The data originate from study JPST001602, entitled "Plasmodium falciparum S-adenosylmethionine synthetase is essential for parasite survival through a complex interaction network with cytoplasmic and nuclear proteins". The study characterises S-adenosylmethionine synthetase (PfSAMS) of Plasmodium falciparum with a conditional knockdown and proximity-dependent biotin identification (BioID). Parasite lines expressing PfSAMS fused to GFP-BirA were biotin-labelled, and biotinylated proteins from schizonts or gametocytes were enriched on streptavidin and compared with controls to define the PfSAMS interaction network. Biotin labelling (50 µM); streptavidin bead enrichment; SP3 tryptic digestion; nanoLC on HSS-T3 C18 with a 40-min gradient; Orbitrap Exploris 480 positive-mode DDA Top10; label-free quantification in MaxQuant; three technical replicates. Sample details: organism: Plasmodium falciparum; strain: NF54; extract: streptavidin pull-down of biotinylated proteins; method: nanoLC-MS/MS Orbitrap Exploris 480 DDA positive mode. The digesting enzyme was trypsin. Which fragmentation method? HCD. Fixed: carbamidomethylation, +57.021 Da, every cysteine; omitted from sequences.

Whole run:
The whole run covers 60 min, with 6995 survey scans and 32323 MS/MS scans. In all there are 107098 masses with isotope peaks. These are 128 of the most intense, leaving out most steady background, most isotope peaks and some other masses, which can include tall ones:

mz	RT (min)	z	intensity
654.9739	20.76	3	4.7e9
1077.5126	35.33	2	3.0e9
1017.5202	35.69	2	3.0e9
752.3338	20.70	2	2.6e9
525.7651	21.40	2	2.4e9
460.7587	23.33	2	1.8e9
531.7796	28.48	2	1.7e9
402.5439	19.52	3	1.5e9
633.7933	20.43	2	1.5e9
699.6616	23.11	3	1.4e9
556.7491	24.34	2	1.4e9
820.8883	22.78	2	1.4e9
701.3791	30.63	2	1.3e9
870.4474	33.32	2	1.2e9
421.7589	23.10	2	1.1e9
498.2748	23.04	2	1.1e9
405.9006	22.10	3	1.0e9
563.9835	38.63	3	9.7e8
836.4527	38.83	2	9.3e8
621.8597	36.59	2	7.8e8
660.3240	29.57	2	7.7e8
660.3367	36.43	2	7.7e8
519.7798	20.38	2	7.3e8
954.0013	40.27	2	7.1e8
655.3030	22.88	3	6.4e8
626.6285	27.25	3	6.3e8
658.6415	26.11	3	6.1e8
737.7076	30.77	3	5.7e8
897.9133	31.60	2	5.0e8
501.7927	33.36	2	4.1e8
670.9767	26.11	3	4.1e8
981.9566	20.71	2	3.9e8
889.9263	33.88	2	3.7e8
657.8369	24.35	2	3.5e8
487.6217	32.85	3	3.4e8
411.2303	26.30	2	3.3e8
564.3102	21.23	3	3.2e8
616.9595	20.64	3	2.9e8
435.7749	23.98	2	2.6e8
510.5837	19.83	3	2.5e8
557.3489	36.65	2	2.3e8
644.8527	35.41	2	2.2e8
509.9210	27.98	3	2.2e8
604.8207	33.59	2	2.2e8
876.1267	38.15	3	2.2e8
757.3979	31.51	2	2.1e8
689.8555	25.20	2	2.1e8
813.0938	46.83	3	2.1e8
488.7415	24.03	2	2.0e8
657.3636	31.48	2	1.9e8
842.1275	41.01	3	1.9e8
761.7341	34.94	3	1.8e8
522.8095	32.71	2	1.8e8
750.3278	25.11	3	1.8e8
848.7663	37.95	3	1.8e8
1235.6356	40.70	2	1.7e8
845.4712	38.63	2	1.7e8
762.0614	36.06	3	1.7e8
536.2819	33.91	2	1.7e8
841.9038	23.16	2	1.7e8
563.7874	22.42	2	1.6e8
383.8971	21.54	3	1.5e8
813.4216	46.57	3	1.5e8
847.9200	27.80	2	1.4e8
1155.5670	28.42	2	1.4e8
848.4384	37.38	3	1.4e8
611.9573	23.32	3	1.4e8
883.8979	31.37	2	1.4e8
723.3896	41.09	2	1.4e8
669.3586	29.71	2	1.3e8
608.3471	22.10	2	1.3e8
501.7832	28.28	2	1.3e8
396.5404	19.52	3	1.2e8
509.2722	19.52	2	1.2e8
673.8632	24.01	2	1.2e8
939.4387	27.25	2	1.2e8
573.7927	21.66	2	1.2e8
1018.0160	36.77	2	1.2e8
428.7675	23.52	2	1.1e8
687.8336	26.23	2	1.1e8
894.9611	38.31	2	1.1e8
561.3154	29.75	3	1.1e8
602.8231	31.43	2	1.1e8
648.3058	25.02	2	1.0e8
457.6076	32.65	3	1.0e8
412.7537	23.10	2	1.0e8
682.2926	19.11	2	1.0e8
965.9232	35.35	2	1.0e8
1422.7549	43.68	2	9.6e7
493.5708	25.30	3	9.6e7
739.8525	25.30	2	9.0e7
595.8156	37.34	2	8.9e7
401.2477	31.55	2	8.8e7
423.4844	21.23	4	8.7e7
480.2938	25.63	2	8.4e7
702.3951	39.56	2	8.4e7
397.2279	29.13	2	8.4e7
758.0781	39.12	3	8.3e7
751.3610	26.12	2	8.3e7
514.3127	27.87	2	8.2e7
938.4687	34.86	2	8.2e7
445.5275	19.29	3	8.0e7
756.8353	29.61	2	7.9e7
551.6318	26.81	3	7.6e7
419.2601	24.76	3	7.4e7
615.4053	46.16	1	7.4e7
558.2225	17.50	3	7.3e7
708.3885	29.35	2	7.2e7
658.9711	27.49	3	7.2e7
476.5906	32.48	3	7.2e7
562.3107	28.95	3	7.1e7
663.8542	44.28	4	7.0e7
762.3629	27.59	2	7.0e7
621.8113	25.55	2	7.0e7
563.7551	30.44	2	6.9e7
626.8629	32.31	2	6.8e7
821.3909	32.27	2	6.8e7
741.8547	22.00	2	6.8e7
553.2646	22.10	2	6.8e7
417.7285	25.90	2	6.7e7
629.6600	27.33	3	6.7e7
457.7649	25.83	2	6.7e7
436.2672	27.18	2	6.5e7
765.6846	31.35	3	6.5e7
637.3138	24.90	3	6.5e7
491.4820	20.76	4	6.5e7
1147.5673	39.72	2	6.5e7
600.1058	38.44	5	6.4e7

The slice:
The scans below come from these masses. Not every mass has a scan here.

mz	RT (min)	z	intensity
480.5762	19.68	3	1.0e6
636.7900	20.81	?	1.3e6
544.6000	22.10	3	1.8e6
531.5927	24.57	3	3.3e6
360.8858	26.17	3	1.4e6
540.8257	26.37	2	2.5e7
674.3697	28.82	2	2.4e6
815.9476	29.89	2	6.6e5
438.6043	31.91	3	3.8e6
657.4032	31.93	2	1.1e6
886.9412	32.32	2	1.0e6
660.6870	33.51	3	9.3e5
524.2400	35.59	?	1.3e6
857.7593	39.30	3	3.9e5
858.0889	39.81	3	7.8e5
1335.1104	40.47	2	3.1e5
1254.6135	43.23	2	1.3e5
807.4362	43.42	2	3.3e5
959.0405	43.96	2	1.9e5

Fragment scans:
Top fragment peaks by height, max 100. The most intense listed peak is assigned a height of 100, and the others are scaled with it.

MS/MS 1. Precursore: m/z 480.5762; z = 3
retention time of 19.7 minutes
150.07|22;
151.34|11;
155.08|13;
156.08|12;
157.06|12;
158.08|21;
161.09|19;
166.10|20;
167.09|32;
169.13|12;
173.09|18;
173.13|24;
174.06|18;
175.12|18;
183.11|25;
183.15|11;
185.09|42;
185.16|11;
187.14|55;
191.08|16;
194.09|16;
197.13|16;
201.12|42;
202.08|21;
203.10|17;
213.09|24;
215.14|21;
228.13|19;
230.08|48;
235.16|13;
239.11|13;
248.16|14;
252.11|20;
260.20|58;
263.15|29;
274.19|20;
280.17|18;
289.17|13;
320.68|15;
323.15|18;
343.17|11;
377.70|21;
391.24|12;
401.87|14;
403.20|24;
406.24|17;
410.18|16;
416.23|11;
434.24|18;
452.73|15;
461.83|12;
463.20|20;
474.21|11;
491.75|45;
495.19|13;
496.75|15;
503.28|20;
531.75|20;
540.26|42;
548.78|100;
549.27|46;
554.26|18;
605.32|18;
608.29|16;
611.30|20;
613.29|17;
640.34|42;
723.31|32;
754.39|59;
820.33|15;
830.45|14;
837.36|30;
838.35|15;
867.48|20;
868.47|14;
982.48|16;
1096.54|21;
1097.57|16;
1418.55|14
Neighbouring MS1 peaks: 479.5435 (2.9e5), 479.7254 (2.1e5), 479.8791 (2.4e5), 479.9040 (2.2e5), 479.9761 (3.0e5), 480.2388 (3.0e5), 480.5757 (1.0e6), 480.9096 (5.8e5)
What each peak is: 203.10 [a2] | 213.09 [b2-H2O] | 260.20 [y2] | 320.68 [y5^2] | 377.70 [y6^2] | 434.24 [y7^2] | 491.75 [y8^2] | 503.28 [y4] | 540.26 [y9-NH3^2] | 548.78 [y9^2] | 605.32 [y10^2] | 640.34 [y5] | 754.39 [y6] | 867.48 [y7] | 1096.54 [y9]
Possible peptides: {"ETINDLNHNEIK": 0.99}

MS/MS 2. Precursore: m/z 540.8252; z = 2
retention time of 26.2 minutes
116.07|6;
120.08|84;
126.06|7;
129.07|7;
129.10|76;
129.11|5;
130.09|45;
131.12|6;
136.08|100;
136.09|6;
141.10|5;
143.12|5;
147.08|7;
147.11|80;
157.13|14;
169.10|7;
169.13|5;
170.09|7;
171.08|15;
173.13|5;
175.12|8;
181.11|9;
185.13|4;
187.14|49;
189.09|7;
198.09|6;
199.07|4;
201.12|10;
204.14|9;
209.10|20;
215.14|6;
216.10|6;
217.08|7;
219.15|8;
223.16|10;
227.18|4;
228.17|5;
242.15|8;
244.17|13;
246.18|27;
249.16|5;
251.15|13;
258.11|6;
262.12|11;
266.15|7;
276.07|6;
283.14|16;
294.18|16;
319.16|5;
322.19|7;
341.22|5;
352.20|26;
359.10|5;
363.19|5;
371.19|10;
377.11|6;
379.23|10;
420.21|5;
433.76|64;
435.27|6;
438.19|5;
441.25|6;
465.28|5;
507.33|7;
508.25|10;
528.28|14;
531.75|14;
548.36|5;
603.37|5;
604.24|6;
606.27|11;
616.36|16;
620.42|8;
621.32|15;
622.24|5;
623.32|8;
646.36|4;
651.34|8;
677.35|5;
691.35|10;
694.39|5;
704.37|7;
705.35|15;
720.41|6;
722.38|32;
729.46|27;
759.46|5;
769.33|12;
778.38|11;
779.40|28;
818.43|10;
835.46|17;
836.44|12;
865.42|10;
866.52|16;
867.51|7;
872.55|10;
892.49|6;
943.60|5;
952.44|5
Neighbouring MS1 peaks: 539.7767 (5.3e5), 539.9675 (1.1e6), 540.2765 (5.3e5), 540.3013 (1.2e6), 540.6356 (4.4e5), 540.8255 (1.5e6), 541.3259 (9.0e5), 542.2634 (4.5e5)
What each peak is: 129.10 [y1-H2O] | 130.09 [y1-NH3] | 147.11 [y1] | 187.14 [a2] | 215.14 [b2] | 228.17 [y2-H2O] | 246.18 [y2] | 258.11 [int DAA] | 352.20 [b3] | 371.19 [int IDAA] | 433.76 [y8^2] | 465.28 [b4] | 616.36 [y6] | 651.34 [b6] | 694.39 [a7] | 704.37 [b7-H2O] | 722.38 [b7] | 729.46 [y7]
Possible peptides: {"TLHIDAAIVK": 0.99}
Looks chimeric with: KLPPALYGTNSLTDK/3 at m/z 539.97, with 363.19 [y3] | 507.33 [b5] | 620.42 [b6] | 677.35 [y6]

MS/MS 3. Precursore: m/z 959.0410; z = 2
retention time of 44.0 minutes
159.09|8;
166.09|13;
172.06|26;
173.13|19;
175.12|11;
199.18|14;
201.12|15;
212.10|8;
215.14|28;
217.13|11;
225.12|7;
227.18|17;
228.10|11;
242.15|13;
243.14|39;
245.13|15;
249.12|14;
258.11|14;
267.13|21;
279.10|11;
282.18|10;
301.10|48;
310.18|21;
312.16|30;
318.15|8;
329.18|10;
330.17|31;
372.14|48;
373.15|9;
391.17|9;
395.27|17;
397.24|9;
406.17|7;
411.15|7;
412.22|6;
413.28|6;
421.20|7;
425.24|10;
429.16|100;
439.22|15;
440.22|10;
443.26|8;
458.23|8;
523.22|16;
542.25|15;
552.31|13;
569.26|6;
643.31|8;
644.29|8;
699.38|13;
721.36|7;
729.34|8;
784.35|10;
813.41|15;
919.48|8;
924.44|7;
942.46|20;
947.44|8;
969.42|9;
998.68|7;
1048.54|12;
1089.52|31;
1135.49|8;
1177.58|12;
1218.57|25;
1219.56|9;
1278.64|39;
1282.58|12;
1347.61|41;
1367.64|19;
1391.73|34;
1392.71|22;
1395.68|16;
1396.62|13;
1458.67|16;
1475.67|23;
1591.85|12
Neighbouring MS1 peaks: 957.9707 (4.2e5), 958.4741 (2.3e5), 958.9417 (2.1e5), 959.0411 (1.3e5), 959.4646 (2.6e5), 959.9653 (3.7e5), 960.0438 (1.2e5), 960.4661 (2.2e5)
What each peak is: 175.12 [y1] | 199.18 [a2] | 227.18 [b2] | 395.27 [b4-H2O] | 413.28 [b4] | 1048.54 [y8] | 1177.58 [y9] | 1278.64 [y10] | 1391.73 [y11] | 1591.85 [y13]
Possible peptides: {"LIVSIITEEENQLFLR": 0.90}
Looks chimeric with: LESLQEEFENFLEYK/2 at m/z 959.46, with 243.14 [b2] | 310.18 [y2] | 330.17 [b3] | 439.22 [y3] | 552.31 [y4] | 942.46 [y7] | 1218.57 [y9] | 1219.56 [b10]

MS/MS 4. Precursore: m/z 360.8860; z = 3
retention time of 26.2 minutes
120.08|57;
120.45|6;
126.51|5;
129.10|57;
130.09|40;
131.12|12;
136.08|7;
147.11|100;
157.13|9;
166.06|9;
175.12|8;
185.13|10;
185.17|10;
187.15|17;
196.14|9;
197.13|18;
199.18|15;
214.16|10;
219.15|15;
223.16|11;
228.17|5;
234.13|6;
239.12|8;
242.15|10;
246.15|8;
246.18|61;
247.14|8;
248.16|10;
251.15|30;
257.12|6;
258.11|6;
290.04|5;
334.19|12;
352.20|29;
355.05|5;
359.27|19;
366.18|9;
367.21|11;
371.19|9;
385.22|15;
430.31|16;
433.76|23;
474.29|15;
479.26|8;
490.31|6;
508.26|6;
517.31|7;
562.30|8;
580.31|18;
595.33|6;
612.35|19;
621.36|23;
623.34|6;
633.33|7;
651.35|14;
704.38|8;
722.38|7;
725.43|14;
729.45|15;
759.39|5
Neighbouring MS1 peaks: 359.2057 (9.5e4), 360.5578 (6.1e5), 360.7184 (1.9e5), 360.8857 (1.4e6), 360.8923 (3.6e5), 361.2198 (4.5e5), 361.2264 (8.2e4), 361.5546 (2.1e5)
Same neutral mass as scan 2, at another charge and at about the same time. Recurring here: that scan's b3, b6, b7, y1, y2, y7 and y8^2.
What each peak is: 129.10 [y1-H2O] | 130.09 [y1-NH3] | 147.11 [y1] | 157.13 [int AI-CO] | 185.13 [int AI] | 187.15 [a2] | 197.13 [b2-H2O] | 223.16 [int LH-CO] | 228.17 [y2-H2O] | 246.18 [y2] | 251.15 [int LH] | 258.11 [int DAA] | 334.19 [b3-H2O] | 352.20 [b3] | 359.27 [y3] | 366.18 [int HID] | 371.19 [int IDAA] | 430.31 [y4] | 433.76 [y8^2] | 479.26 [int LHID] | 562.30 [b5-H2O] | 580.31 [b5] | 633.33 [b6-H2O] | 651.35 [b6] | 704.38 [b7-H2O] | 722.38 [b7] | 729.45 [y7]
Possible peptides: {"TLHIDAAIVK": 0.99}

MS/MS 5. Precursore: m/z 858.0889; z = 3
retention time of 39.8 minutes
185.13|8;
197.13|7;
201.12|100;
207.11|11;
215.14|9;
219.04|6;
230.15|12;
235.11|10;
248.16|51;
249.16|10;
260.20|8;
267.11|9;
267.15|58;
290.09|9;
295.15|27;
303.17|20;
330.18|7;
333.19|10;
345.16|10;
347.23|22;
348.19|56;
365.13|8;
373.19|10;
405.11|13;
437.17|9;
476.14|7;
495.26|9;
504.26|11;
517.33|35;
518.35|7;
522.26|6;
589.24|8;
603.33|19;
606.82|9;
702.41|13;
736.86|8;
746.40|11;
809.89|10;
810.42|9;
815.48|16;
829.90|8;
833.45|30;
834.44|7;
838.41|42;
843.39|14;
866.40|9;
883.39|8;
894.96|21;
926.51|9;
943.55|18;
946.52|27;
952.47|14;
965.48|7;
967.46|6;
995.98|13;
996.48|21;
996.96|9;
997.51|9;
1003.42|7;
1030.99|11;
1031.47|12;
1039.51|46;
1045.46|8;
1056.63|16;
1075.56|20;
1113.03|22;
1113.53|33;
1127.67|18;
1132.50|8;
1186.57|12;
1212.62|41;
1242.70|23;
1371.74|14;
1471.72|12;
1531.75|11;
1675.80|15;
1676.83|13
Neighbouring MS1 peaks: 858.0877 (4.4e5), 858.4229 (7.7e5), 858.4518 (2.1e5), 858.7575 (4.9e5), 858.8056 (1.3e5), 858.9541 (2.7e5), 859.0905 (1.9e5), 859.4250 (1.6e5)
What each peak is: 201.12 [b2] | 207.11 [int FS-CO] | 230.15 [y2-H2O] | 235.11 [int FS] | 248.16 [y2] | 267.15 [int FF-CO] | 295.15 [int FF] | 330.18 [b3-H2O] | 347.23 [y3] | 348.19 [b3] | 365.13 [int GFC] | 437.17 [int FSSD] | 495.26 [b4] | 517.33 [y5] | 606.82 [y11^2] | 746.40 [y7] | 809.89 [y14^2] | 829.90 [y15-NH3^2] | 833.45 [y8] | 838.41 [y15^2] | 894.96 [y16^2] | 946.52 [y9] | 952.47 [y17^2] | 995.98 [y18^2] | 996.48 [y18^2 13C] | 1030.99 [y19-NH3^2] | 1039.51 [y19^2] | 1075.56 [y10] | 1113.03 [y20^2] | 1113.53 [b20^2] | 1186.57 [y21^2] | 1212.62 [y11] | 1471.72 [y13] | 1675.80 [y15]
Possible peptides: {"SLFFSSDIGFCVHELSNN(deam)GIVTK": 0.90, "SLFFSSDIGFCVHELSN(deam)NGIVTK": 0.10}

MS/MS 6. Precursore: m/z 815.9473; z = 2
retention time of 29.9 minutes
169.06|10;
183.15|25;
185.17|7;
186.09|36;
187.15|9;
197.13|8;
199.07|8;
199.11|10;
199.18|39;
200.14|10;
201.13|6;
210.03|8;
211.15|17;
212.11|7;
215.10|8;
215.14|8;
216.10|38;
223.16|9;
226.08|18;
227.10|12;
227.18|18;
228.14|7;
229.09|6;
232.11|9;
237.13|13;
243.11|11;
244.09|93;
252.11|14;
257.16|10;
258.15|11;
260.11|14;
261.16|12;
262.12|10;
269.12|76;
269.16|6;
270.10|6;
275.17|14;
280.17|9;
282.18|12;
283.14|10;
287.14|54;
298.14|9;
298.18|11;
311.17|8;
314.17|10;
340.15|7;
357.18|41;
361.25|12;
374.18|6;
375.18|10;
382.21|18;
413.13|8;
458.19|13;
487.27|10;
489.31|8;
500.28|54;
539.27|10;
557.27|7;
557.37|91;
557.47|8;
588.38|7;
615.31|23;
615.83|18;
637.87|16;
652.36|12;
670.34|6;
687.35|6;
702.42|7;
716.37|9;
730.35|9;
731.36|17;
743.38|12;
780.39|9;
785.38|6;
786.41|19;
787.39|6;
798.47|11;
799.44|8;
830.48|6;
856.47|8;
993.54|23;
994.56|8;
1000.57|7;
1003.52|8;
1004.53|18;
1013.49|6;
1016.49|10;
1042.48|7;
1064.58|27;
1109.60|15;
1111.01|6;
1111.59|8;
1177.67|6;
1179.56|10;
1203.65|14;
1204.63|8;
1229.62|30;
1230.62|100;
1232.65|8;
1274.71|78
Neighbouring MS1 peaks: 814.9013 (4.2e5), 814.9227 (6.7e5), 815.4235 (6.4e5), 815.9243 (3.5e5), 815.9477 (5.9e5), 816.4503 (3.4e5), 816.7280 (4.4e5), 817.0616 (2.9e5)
What each peak is: 216.10 [a2] | 226.08 [b2-H2O] | 244.09 [b2] | 257.16 [y2-H2O] | 258.15 [y2-NH3] | 275.17 [y2] | 282.18 [int PLA] | 340.15 [b3-NH3] | 357.18 [b3] | 489.31 [y4] | 588.38 [y5] | 637.87 [y11^2] | 687.35 [int PLAYQN] | 702.42 [y6] | 830.48 [y7] | 993.54 [y8] | 1064.58 [y9] | 1177.67 [y10] | 1274.71 [y11]
Possible peptides: {"NELPLAYQNVTIQK": 0.99}

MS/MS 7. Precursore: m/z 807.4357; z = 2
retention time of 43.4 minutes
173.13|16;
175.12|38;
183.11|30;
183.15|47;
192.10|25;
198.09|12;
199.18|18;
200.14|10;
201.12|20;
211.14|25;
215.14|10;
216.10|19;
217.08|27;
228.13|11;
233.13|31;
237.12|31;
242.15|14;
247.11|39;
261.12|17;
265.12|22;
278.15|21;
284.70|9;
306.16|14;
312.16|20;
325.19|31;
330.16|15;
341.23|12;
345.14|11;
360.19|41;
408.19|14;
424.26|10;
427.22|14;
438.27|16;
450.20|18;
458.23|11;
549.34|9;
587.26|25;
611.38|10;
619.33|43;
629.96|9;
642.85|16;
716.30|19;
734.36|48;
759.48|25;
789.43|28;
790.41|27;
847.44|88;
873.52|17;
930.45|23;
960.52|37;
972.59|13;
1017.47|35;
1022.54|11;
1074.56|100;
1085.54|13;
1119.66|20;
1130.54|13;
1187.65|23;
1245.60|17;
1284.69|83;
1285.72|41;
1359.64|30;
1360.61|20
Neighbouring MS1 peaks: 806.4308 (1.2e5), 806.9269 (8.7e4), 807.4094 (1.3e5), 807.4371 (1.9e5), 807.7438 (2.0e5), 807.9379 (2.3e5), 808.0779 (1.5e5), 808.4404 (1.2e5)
What each peak is: 173.13 [a2] | 175.12 [y1] | 183.11 [b2-H2O] | 201.12 [b2] | 306.16 [y2] | 312.16 [b3-H2O] | 325.19 [int PIN] | 330.16 [b3] | 427.22 [b4] | 438.27 [int PINI] | 619.33 [y5] | 642.85 [y11^2] | 847.44 [y7] | 960.52 [y8] | 1074.56 [y9] | 1187.65 [y10] | 1284.69 [y11]
Possible peptides: {"LSEPINIIDALEMR": 0.99}

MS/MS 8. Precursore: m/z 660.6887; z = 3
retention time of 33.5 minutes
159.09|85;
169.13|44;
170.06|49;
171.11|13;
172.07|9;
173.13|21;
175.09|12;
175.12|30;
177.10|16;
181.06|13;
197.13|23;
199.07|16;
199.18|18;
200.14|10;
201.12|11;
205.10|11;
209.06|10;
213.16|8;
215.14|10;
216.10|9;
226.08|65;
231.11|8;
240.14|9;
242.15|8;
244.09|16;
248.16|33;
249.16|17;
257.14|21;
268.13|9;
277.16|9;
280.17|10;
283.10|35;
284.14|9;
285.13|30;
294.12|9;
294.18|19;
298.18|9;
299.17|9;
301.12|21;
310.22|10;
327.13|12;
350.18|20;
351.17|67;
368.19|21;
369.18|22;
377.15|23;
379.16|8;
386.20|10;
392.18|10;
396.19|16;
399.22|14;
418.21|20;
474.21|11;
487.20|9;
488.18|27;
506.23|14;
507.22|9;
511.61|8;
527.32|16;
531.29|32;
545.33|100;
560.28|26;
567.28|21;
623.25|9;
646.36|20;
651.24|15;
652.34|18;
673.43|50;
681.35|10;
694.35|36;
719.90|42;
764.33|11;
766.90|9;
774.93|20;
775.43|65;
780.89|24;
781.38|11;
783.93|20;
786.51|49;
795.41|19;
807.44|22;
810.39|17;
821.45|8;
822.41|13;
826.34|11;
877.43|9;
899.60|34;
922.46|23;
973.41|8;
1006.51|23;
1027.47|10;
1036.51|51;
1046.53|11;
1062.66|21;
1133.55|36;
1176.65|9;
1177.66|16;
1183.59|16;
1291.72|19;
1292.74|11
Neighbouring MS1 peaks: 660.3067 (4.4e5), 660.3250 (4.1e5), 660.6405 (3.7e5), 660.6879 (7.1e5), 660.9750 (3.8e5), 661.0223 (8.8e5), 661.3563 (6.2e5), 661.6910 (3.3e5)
What each peak is: 216.10 [a2] | 226.08 [b2-H2O] | 244.09 [b2] | 248.16 [y2] | 280.17 [int PSI-H2O] | 283.10 [b3-H2O] | 298.18 [int PSI] | 299.17 [int GLQ] | 301.12 [b3] | 377.15 [int FND] | 392.18 [int DYL] | 396.19 [b4-H2O] | 399.22 [int PSIT] | 506.23 [int NDYL] | 527.32 [y5-H2O] | 545.33 [y5] | 646.36 [y11^2] | 673.43 [y6] | 719.90 [y12^2] | 766.90 [b13^2] | 774.93 [y13-H2O^2] | 775.43 [y13-NH3^2] | 783.93 [y13^2] | 786.51 [y7] | 899.60 [y8] | 1062.66 [y9] | 1177.66 [y10] | 1291.72 [y11]
Possible peptides: {"ENGLQFNDYLLKPSITK": 0.99}

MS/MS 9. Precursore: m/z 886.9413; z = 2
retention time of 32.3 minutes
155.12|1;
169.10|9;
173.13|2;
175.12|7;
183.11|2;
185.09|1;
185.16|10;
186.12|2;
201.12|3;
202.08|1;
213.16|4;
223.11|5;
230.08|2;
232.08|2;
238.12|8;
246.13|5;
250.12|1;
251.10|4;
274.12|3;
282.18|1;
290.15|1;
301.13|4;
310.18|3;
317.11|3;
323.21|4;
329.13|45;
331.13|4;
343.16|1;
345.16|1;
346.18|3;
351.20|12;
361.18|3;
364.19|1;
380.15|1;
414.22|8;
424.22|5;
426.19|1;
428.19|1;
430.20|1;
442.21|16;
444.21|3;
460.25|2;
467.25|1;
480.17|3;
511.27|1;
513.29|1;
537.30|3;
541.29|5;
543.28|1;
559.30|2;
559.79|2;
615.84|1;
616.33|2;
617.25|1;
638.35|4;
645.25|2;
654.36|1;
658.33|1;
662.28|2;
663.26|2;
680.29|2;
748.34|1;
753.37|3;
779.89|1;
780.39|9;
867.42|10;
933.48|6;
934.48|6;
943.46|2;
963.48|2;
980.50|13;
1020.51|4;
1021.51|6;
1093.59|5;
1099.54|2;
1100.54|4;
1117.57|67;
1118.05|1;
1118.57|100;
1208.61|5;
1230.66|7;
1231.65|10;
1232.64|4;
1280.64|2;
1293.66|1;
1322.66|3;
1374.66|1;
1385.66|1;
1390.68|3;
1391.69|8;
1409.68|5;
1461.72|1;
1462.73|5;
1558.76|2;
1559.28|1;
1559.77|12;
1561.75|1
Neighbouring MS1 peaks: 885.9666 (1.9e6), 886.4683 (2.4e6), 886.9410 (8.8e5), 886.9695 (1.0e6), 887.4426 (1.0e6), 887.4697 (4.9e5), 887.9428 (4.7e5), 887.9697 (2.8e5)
What each peak is: 173.13 [a2] | 183.11 [b2-H2O] | 201.12 [b2] | 310.18 [y2] | 346.18 [b3-H2O] | 364.19 [b3] | 424.22 [y3] | 537.30 [y4] | 638.35 [y5] | 662.28 [b6-H2O] | 663.26 [b6-NH3] | 680.29 [b6] | 753.37 [y6] | 867.42 [y7] | 963.48 [y8-NH3] | 980.50 [y8] | 1020.51 [b9] | 1093.59 [y9] | 1208.61 [y10] | 1322.66 [y11] | 1391.69 [y12-H2O] | 1409.68 [y12]
Possible peptides: {"LSYSNDIINDTLNYK": 0.99}
Looks chimeric with: VIPACLPSPNYVVADR/2 at m/z 885.97, with 175.12 [y1] | 213.16 [b2] | 290.15 [y2] | 361.18 [y3] | 460.25 [y4] | 654.36 [b6] | 933.48 [y8] | 1117.57 [y10] | 1390.68 [y12] | 1461.72 [y13]

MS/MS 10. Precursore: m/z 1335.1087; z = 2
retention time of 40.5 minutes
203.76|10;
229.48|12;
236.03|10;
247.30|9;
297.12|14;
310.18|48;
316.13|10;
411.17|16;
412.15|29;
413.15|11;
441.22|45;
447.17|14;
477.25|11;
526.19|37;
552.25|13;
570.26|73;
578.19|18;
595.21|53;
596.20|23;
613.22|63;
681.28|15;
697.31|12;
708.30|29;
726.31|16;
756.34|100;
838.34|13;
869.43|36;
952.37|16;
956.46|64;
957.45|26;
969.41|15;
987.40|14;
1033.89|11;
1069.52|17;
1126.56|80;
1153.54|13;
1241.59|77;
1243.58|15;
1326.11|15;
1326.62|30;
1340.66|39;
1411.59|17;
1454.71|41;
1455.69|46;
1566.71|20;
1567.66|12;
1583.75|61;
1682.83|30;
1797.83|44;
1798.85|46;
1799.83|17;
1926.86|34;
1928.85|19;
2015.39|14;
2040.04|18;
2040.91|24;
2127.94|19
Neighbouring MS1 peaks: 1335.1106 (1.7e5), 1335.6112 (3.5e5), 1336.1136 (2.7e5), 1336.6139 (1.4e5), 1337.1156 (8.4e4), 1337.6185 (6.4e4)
What each peak is: 297.12 [b3-NH3] | 310.18 [y2] | 316.13 [int WE] | 411.17 [b4-H2O] | 412.15 [b4-NH3] | 441.22 [y3] | 526.19 [b5-NH3] | 552.25 [y4-H2O] | 570.26 [y4] | 613.22 [b6-NH3] | 726.31 [b7-NH3] | 756.34 [y5] | 869.43 [y6] | 956.46 [y7] | 987.40 [b9] | 1126.56 [y9] | 1241.59 [y10] | 1326.11 [precursor-H2O^2] | 1326.62 [precursor-H2O^2 13C] | 1340.66 [y11] | 1411.59 [b13-NH3] | 1454.71 [y12] | 1566.71 [y13-NH3] | 1583.75 [y13] | 1682.83 [y14] | 1797.83 [y15]
Possible peptides: {"QANDNSLEDVENVDGLSLWEMYK": 0.99}

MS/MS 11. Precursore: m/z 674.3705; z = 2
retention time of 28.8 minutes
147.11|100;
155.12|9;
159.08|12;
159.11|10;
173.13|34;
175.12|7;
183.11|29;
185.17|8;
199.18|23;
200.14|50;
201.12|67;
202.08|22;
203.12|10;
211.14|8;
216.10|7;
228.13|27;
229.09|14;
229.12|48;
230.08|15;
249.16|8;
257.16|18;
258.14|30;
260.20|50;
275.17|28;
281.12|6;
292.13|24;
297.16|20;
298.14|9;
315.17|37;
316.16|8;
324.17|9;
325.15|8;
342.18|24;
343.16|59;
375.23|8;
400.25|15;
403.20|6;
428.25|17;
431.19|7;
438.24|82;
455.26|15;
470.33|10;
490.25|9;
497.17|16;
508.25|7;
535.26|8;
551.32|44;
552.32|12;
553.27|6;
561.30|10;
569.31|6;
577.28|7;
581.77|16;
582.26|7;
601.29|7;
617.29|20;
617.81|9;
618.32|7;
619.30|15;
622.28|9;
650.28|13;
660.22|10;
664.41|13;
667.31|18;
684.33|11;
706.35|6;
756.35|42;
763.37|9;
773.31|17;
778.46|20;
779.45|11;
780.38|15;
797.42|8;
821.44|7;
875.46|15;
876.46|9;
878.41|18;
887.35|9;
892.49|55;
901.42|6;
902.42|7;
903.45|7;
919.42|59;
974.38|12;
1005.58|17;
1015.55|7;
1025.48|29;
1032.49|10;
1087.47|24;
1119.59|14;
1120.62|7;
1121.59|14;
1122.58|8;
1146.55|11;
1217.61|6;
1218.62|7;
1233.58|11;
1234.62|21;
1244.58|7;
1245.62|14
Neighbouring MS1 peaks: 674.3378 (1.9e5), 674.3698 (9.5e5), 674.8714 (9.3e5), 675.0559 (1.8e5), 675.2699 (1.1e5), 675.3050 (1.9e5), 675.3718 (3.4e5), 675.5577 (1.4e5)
What each peak is: 147.11 [y1] | 201.12 [a2] | 229.12 [b2] | 257.16 [y2-H2O] | 258.14 [y2-NH3] | 275.17 [y2] | 315.17 [a3] | 325.15 [b3-H2O] | 342.18 [int NLN] | 343.16 [b3] | 438.24 [y3] | 455.26 [int LNNI] | 551.32 [y4] | 553.27 [b5-NH3] | 664.41 [y5] | 667.31 [b6-NH3] | 684.33 [b6] | 780.38 [b7-NH3] | 797.42 [b7] | 875.46 [y7-NH3] | 892.49 [y7] | 1005.58 [y8] | 1217.61 [y10-NH3] | 1218.62 [y10-NH3 13C]
Possible peptides: {"LDNLNNIIYQK": 0.99}

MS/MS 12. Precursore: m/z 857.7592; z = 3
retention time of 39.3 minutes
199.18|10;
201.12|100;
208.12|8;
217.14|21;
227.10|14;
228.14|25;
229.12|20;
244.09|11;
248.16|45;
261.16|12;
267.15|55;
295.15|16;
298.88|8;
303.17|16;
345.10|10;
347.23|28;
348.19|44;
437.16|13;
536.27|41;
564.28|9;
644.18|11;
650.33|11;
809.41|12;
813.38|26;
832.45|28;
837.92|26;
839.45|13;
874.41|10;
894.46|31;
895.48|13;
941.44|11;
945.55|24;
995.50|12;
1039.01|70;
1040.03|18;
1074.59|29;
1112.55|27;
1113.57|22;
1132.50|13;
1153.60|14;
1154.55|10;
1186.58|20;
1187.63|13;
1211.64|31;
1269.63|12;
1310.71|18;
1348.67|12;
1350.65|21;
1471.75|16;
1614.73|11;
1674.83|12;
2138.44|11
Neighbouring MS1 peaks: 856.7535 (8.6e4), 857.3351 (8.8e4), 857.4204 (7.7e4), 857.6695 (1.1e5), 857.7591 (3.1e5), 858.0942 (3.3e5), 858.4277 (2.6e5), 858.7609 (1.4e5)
Relative to scan 5, this peptide measures about 0.99 Da lighter. Shared peaks include that scan's b2, b3, y2 and y3. Shifted by that mass, divided by the ion's charge: scan 5's y8 to 832.45, y9 to 945.55, y10 to 1074.59, y11 to 1211.64, y14^2 to 809.41.
What each peak is: 201.12 [b2] | 229.12 [int DI] | 248.16 [y2] | 261.16 [int LF] | 267.15 [int FF-CO] | 295.15 [int FF] | 347.23 [y3] | 348.19 [b3] | 564.28 [b5-H2O] | 809.41 [y14^2] | 832.45 [y8] | 837.92 [y15^2] | 894.46 [y16^2] | 945.55 [y9] | 995.50 [y18^2] | 1039.01 [y19^2] | 1074.59 [y10] | 1112.55 [y20^2] | 1211.64 [y11] | 1310.71 [y12] | 1674.83 [y15]
Possible peptides: {"SLFFSSDIGFCVHELSNNGIVTK": 0.99}

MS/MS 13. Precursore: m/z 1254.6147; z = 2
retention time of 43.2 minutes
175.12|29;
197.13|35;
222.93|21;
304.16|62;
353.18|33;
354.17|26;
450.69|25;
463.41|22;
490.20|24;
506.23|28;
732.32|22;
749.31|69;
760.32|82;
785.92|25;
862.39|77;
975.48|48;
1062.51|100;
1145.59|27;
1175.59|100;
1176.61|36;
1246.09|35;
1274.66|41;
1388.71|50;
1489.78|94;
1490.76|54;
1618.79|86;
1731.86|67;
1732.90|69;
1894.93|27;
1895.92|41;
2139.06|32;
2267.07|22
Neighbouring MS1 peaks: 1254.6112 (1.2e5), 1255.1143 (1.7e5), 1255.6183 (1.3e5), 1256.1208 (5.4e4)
What each peak is: 175.12 [y1] | 304.16 [y2] | 353.18 [b3-H2O] | 354.17 [b3-NH3] | 506.23 [y4] | 749.31 [y6] | 760.32 [b6-NH3] | 862.39 [y7] | 975.48 [y8] | 1062.51 [y9] | 1175.59 [y10] | 1246.09 [precursor-NH3^2] | 1274.66 [y11] | 1388.71 [y12] | 1489.78 [y13] | 1618.79 [y14] | 1731.86 [y15] | 1894.93 [y16] | 1895.92 [y16 13C] | 2267.07 [y19]
Possible peptides: {"QIEENYLETNVLSLLNESDER": 0.99}

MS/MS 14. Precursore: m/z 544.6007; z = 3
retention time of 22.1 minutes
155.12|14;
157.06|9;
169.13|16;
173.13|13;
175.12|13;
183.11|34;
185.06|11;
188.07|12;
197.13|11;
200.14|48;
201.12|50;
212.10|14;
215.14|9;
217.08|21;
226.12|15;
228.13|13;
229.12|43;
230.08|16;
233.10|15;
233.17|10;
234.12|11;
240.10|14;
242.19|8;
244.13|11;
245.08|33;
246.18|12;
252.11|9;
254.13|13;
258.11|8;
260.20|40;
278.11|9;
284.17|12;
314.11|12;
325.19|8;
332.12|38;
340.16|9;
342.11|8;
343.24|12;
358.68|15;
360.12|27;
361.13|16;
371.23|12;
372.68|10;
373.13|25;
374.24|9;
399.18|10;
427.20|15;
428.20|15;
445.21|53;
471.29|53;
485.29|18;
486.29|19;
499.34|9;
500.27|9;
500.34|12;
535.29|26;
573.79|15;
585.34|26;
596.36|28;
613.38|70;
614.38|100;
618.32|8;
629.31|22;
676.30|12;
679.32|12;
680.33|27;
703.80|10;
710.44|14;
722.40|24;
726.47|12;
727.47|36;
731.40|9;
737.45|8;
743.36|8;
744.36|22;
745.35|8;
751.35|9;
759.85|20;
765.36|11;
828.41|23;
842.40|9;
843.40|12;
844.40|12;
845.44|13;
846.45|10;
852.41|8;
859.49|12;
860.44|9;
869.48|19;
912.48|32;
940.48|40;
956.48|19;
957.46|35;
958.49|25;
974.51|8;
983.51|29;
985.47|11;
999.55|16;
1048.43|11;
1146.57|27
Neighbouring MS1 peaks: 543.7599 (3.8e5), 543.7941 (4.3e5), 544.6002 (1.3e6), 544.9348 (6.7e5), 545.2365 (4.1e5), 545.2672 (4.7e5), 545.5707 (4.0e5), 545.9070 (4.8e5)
What each peak is: 201.12 [a2] | 229.12 [b2] | 242.19 [y2-H2O] | 260.20 [y2] | 325.19 [int PNI] | 373.13 [int DEQ] | 374.24 [y3] | 399.18 [int NFH] | 471.29 [y4] | 573.79 [y9^2] | 585.34 [y5] | 629.31 [y10-NH3^2] | 722.40 [y6] | 751.35 [y12-NH3^2] | 759.85 [y12^2] | 983.51 [y8] | 1146.57 [y9]
Possible peptides: {"IDEQYNFHNPNIK": 0.99}

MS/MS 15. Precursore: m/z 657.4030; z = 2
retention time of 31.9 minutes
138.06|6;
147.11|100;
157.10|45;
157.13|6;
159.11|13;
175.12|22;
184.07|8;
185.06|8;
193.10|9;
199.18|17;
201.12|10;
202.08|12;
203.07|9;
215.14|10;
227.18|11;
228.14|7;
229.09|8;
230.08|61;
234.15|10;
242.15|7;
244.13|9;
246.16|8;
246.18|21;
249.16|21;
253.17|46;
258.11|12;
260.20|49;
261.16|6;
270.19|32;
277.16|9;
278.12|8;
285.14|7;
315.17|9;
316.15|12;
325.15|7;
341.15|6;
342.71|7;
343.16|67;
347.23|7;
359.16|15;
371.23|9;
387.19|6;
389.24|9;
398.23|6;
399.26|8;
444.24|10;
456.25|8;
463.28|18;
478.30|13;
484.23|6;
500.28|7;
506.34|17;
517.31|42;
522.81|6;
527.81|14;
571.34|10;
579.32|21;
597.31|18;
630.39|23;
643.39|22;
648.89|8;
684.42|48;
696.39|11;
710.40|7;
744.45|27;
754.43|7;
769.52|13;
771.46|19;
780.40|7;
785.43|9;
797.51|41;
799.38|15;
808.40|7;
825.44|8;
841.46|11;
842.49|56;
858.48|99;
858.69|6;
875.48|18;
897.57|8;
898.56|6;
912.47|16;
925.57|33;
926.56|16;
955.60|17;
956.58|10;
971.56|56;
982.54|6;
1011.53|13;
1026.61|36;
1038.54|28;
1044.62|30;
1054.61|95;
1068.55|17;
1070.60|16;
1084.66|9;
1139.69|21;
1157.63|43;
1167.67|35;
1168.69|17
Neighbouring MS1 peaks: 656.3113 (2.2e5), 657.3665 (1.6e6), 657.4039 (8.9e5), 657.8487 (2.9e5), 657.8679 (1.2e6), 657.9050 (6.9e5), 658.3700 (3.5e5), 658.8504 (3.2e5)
What each peak is: 147.11 [y1] | 253.17 [b2-NH3] | 260.20 [y2] | 270.19 [b2] | 342.71 [b6^2] | 371.23 [y3-H2O] | 389.24 [y3] | 399.26 [b7^2] | 463.28 [b8^2] | 500.28 [y4-NH3] | 522.81 [y9^2] | 527.81 [b9^2] | 571.34 [b5] | 630.39 [y5] | 648.89 [precursor-NH3^2] | 684.42 [b6] | 769.52 [a7] | 797.51 [b7] | 897.57 [a8] | 925.57 [b8] | 1026.61 [y9-H2O] | 1044.62 [y9] | 1054.61 [b9]
Possible peptides: {"LRPGFIIQELK": 0.99}

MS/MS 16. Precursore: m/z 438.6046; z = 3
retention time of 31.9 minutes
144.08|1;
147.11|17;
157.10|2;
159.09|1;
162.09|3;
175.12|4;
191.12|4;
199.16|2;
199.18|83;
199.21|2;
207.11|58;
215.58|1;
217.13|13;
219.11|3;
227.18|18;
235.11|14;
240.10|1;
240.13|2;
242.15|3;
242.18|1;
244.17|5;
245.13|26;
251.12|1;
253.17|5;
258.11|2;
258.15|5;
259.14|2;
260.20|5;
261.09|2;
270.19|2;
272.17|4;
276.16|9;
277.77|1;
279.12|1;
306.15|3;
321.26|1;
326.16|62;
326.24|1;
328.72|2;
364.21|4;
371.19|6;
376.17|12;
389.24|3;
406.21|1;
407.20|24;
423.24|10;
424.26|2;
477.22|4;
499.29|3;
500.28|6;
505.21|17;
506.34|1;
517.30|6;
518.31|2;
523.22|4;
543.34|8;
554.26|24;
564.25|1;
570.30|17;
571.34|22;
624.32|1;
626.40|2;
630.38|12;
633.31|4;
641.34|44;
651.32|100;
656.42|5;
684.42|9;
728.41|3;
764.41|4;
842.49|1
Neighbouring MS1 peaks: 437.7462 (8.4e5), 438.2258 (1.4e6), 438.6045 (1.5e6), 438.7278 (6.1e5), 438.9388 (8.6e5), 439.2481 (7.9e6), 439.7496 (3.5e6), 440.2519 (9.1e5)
The same neutral mass as scan 15, in a different charge state and at about the same time. Shared peaks include that scan's b2, b5, b6, y1, y2, y3 and y5.
What each peak is: 147.11 [y1] | 175.12 [b3-H2O^2] | 242.18 [y2-H2O] | 253.17 [b2-NH3] | 260.20 [y2] | 270.19 [b2] | 389.24 [y3] | 424.26 [b4] | 499.29 [y4-H2O] | 500.28 [y4-NH3] | 517.30 [y4] | 543.34 [a5] | 571.34 [b5] | 630.38 [y5] | 656.42 [a6] | 684.42 [b6]
Possible peptides: {"LRPGFIIQELK": 0.90}

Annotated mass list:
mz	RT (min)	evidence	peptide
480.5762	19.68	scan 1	ETINDLNHNEIK
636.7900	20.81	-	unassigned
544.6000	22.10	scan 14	IDEQYNFHNPNIK
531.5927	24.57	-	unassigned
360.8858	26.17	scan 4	TLHIDAAIVK
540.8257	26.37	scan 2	TLHIDAAIVK
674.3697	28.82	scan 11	LDNLNNIIYQK
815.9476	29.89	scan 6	NELPLAYQNVTIQK
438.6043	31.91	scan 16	LRPGFIIQELK
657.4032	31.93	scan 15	LRPGFIIQELK
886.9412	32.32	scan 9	LSYSNDIINDTLNYK
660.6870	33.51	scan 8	ENGLQFNDYLLKPSITK
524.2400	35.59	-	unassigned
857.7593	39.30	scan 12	SLFFSSDIGFCVHELSNNGIVTK
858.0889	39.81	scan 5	SLFFSSDIGFCVHELSNN(deam)GIVTK (site uncertain)
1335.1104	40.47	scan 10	QANDNSLEDVENVDGLSLWEMYK
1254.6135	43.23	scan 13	QIEENYLETNVLSLLNESDER
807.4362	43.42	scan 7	LSEPINIIDALEMR
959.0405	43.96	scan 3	LIVSIITEEENQLFLR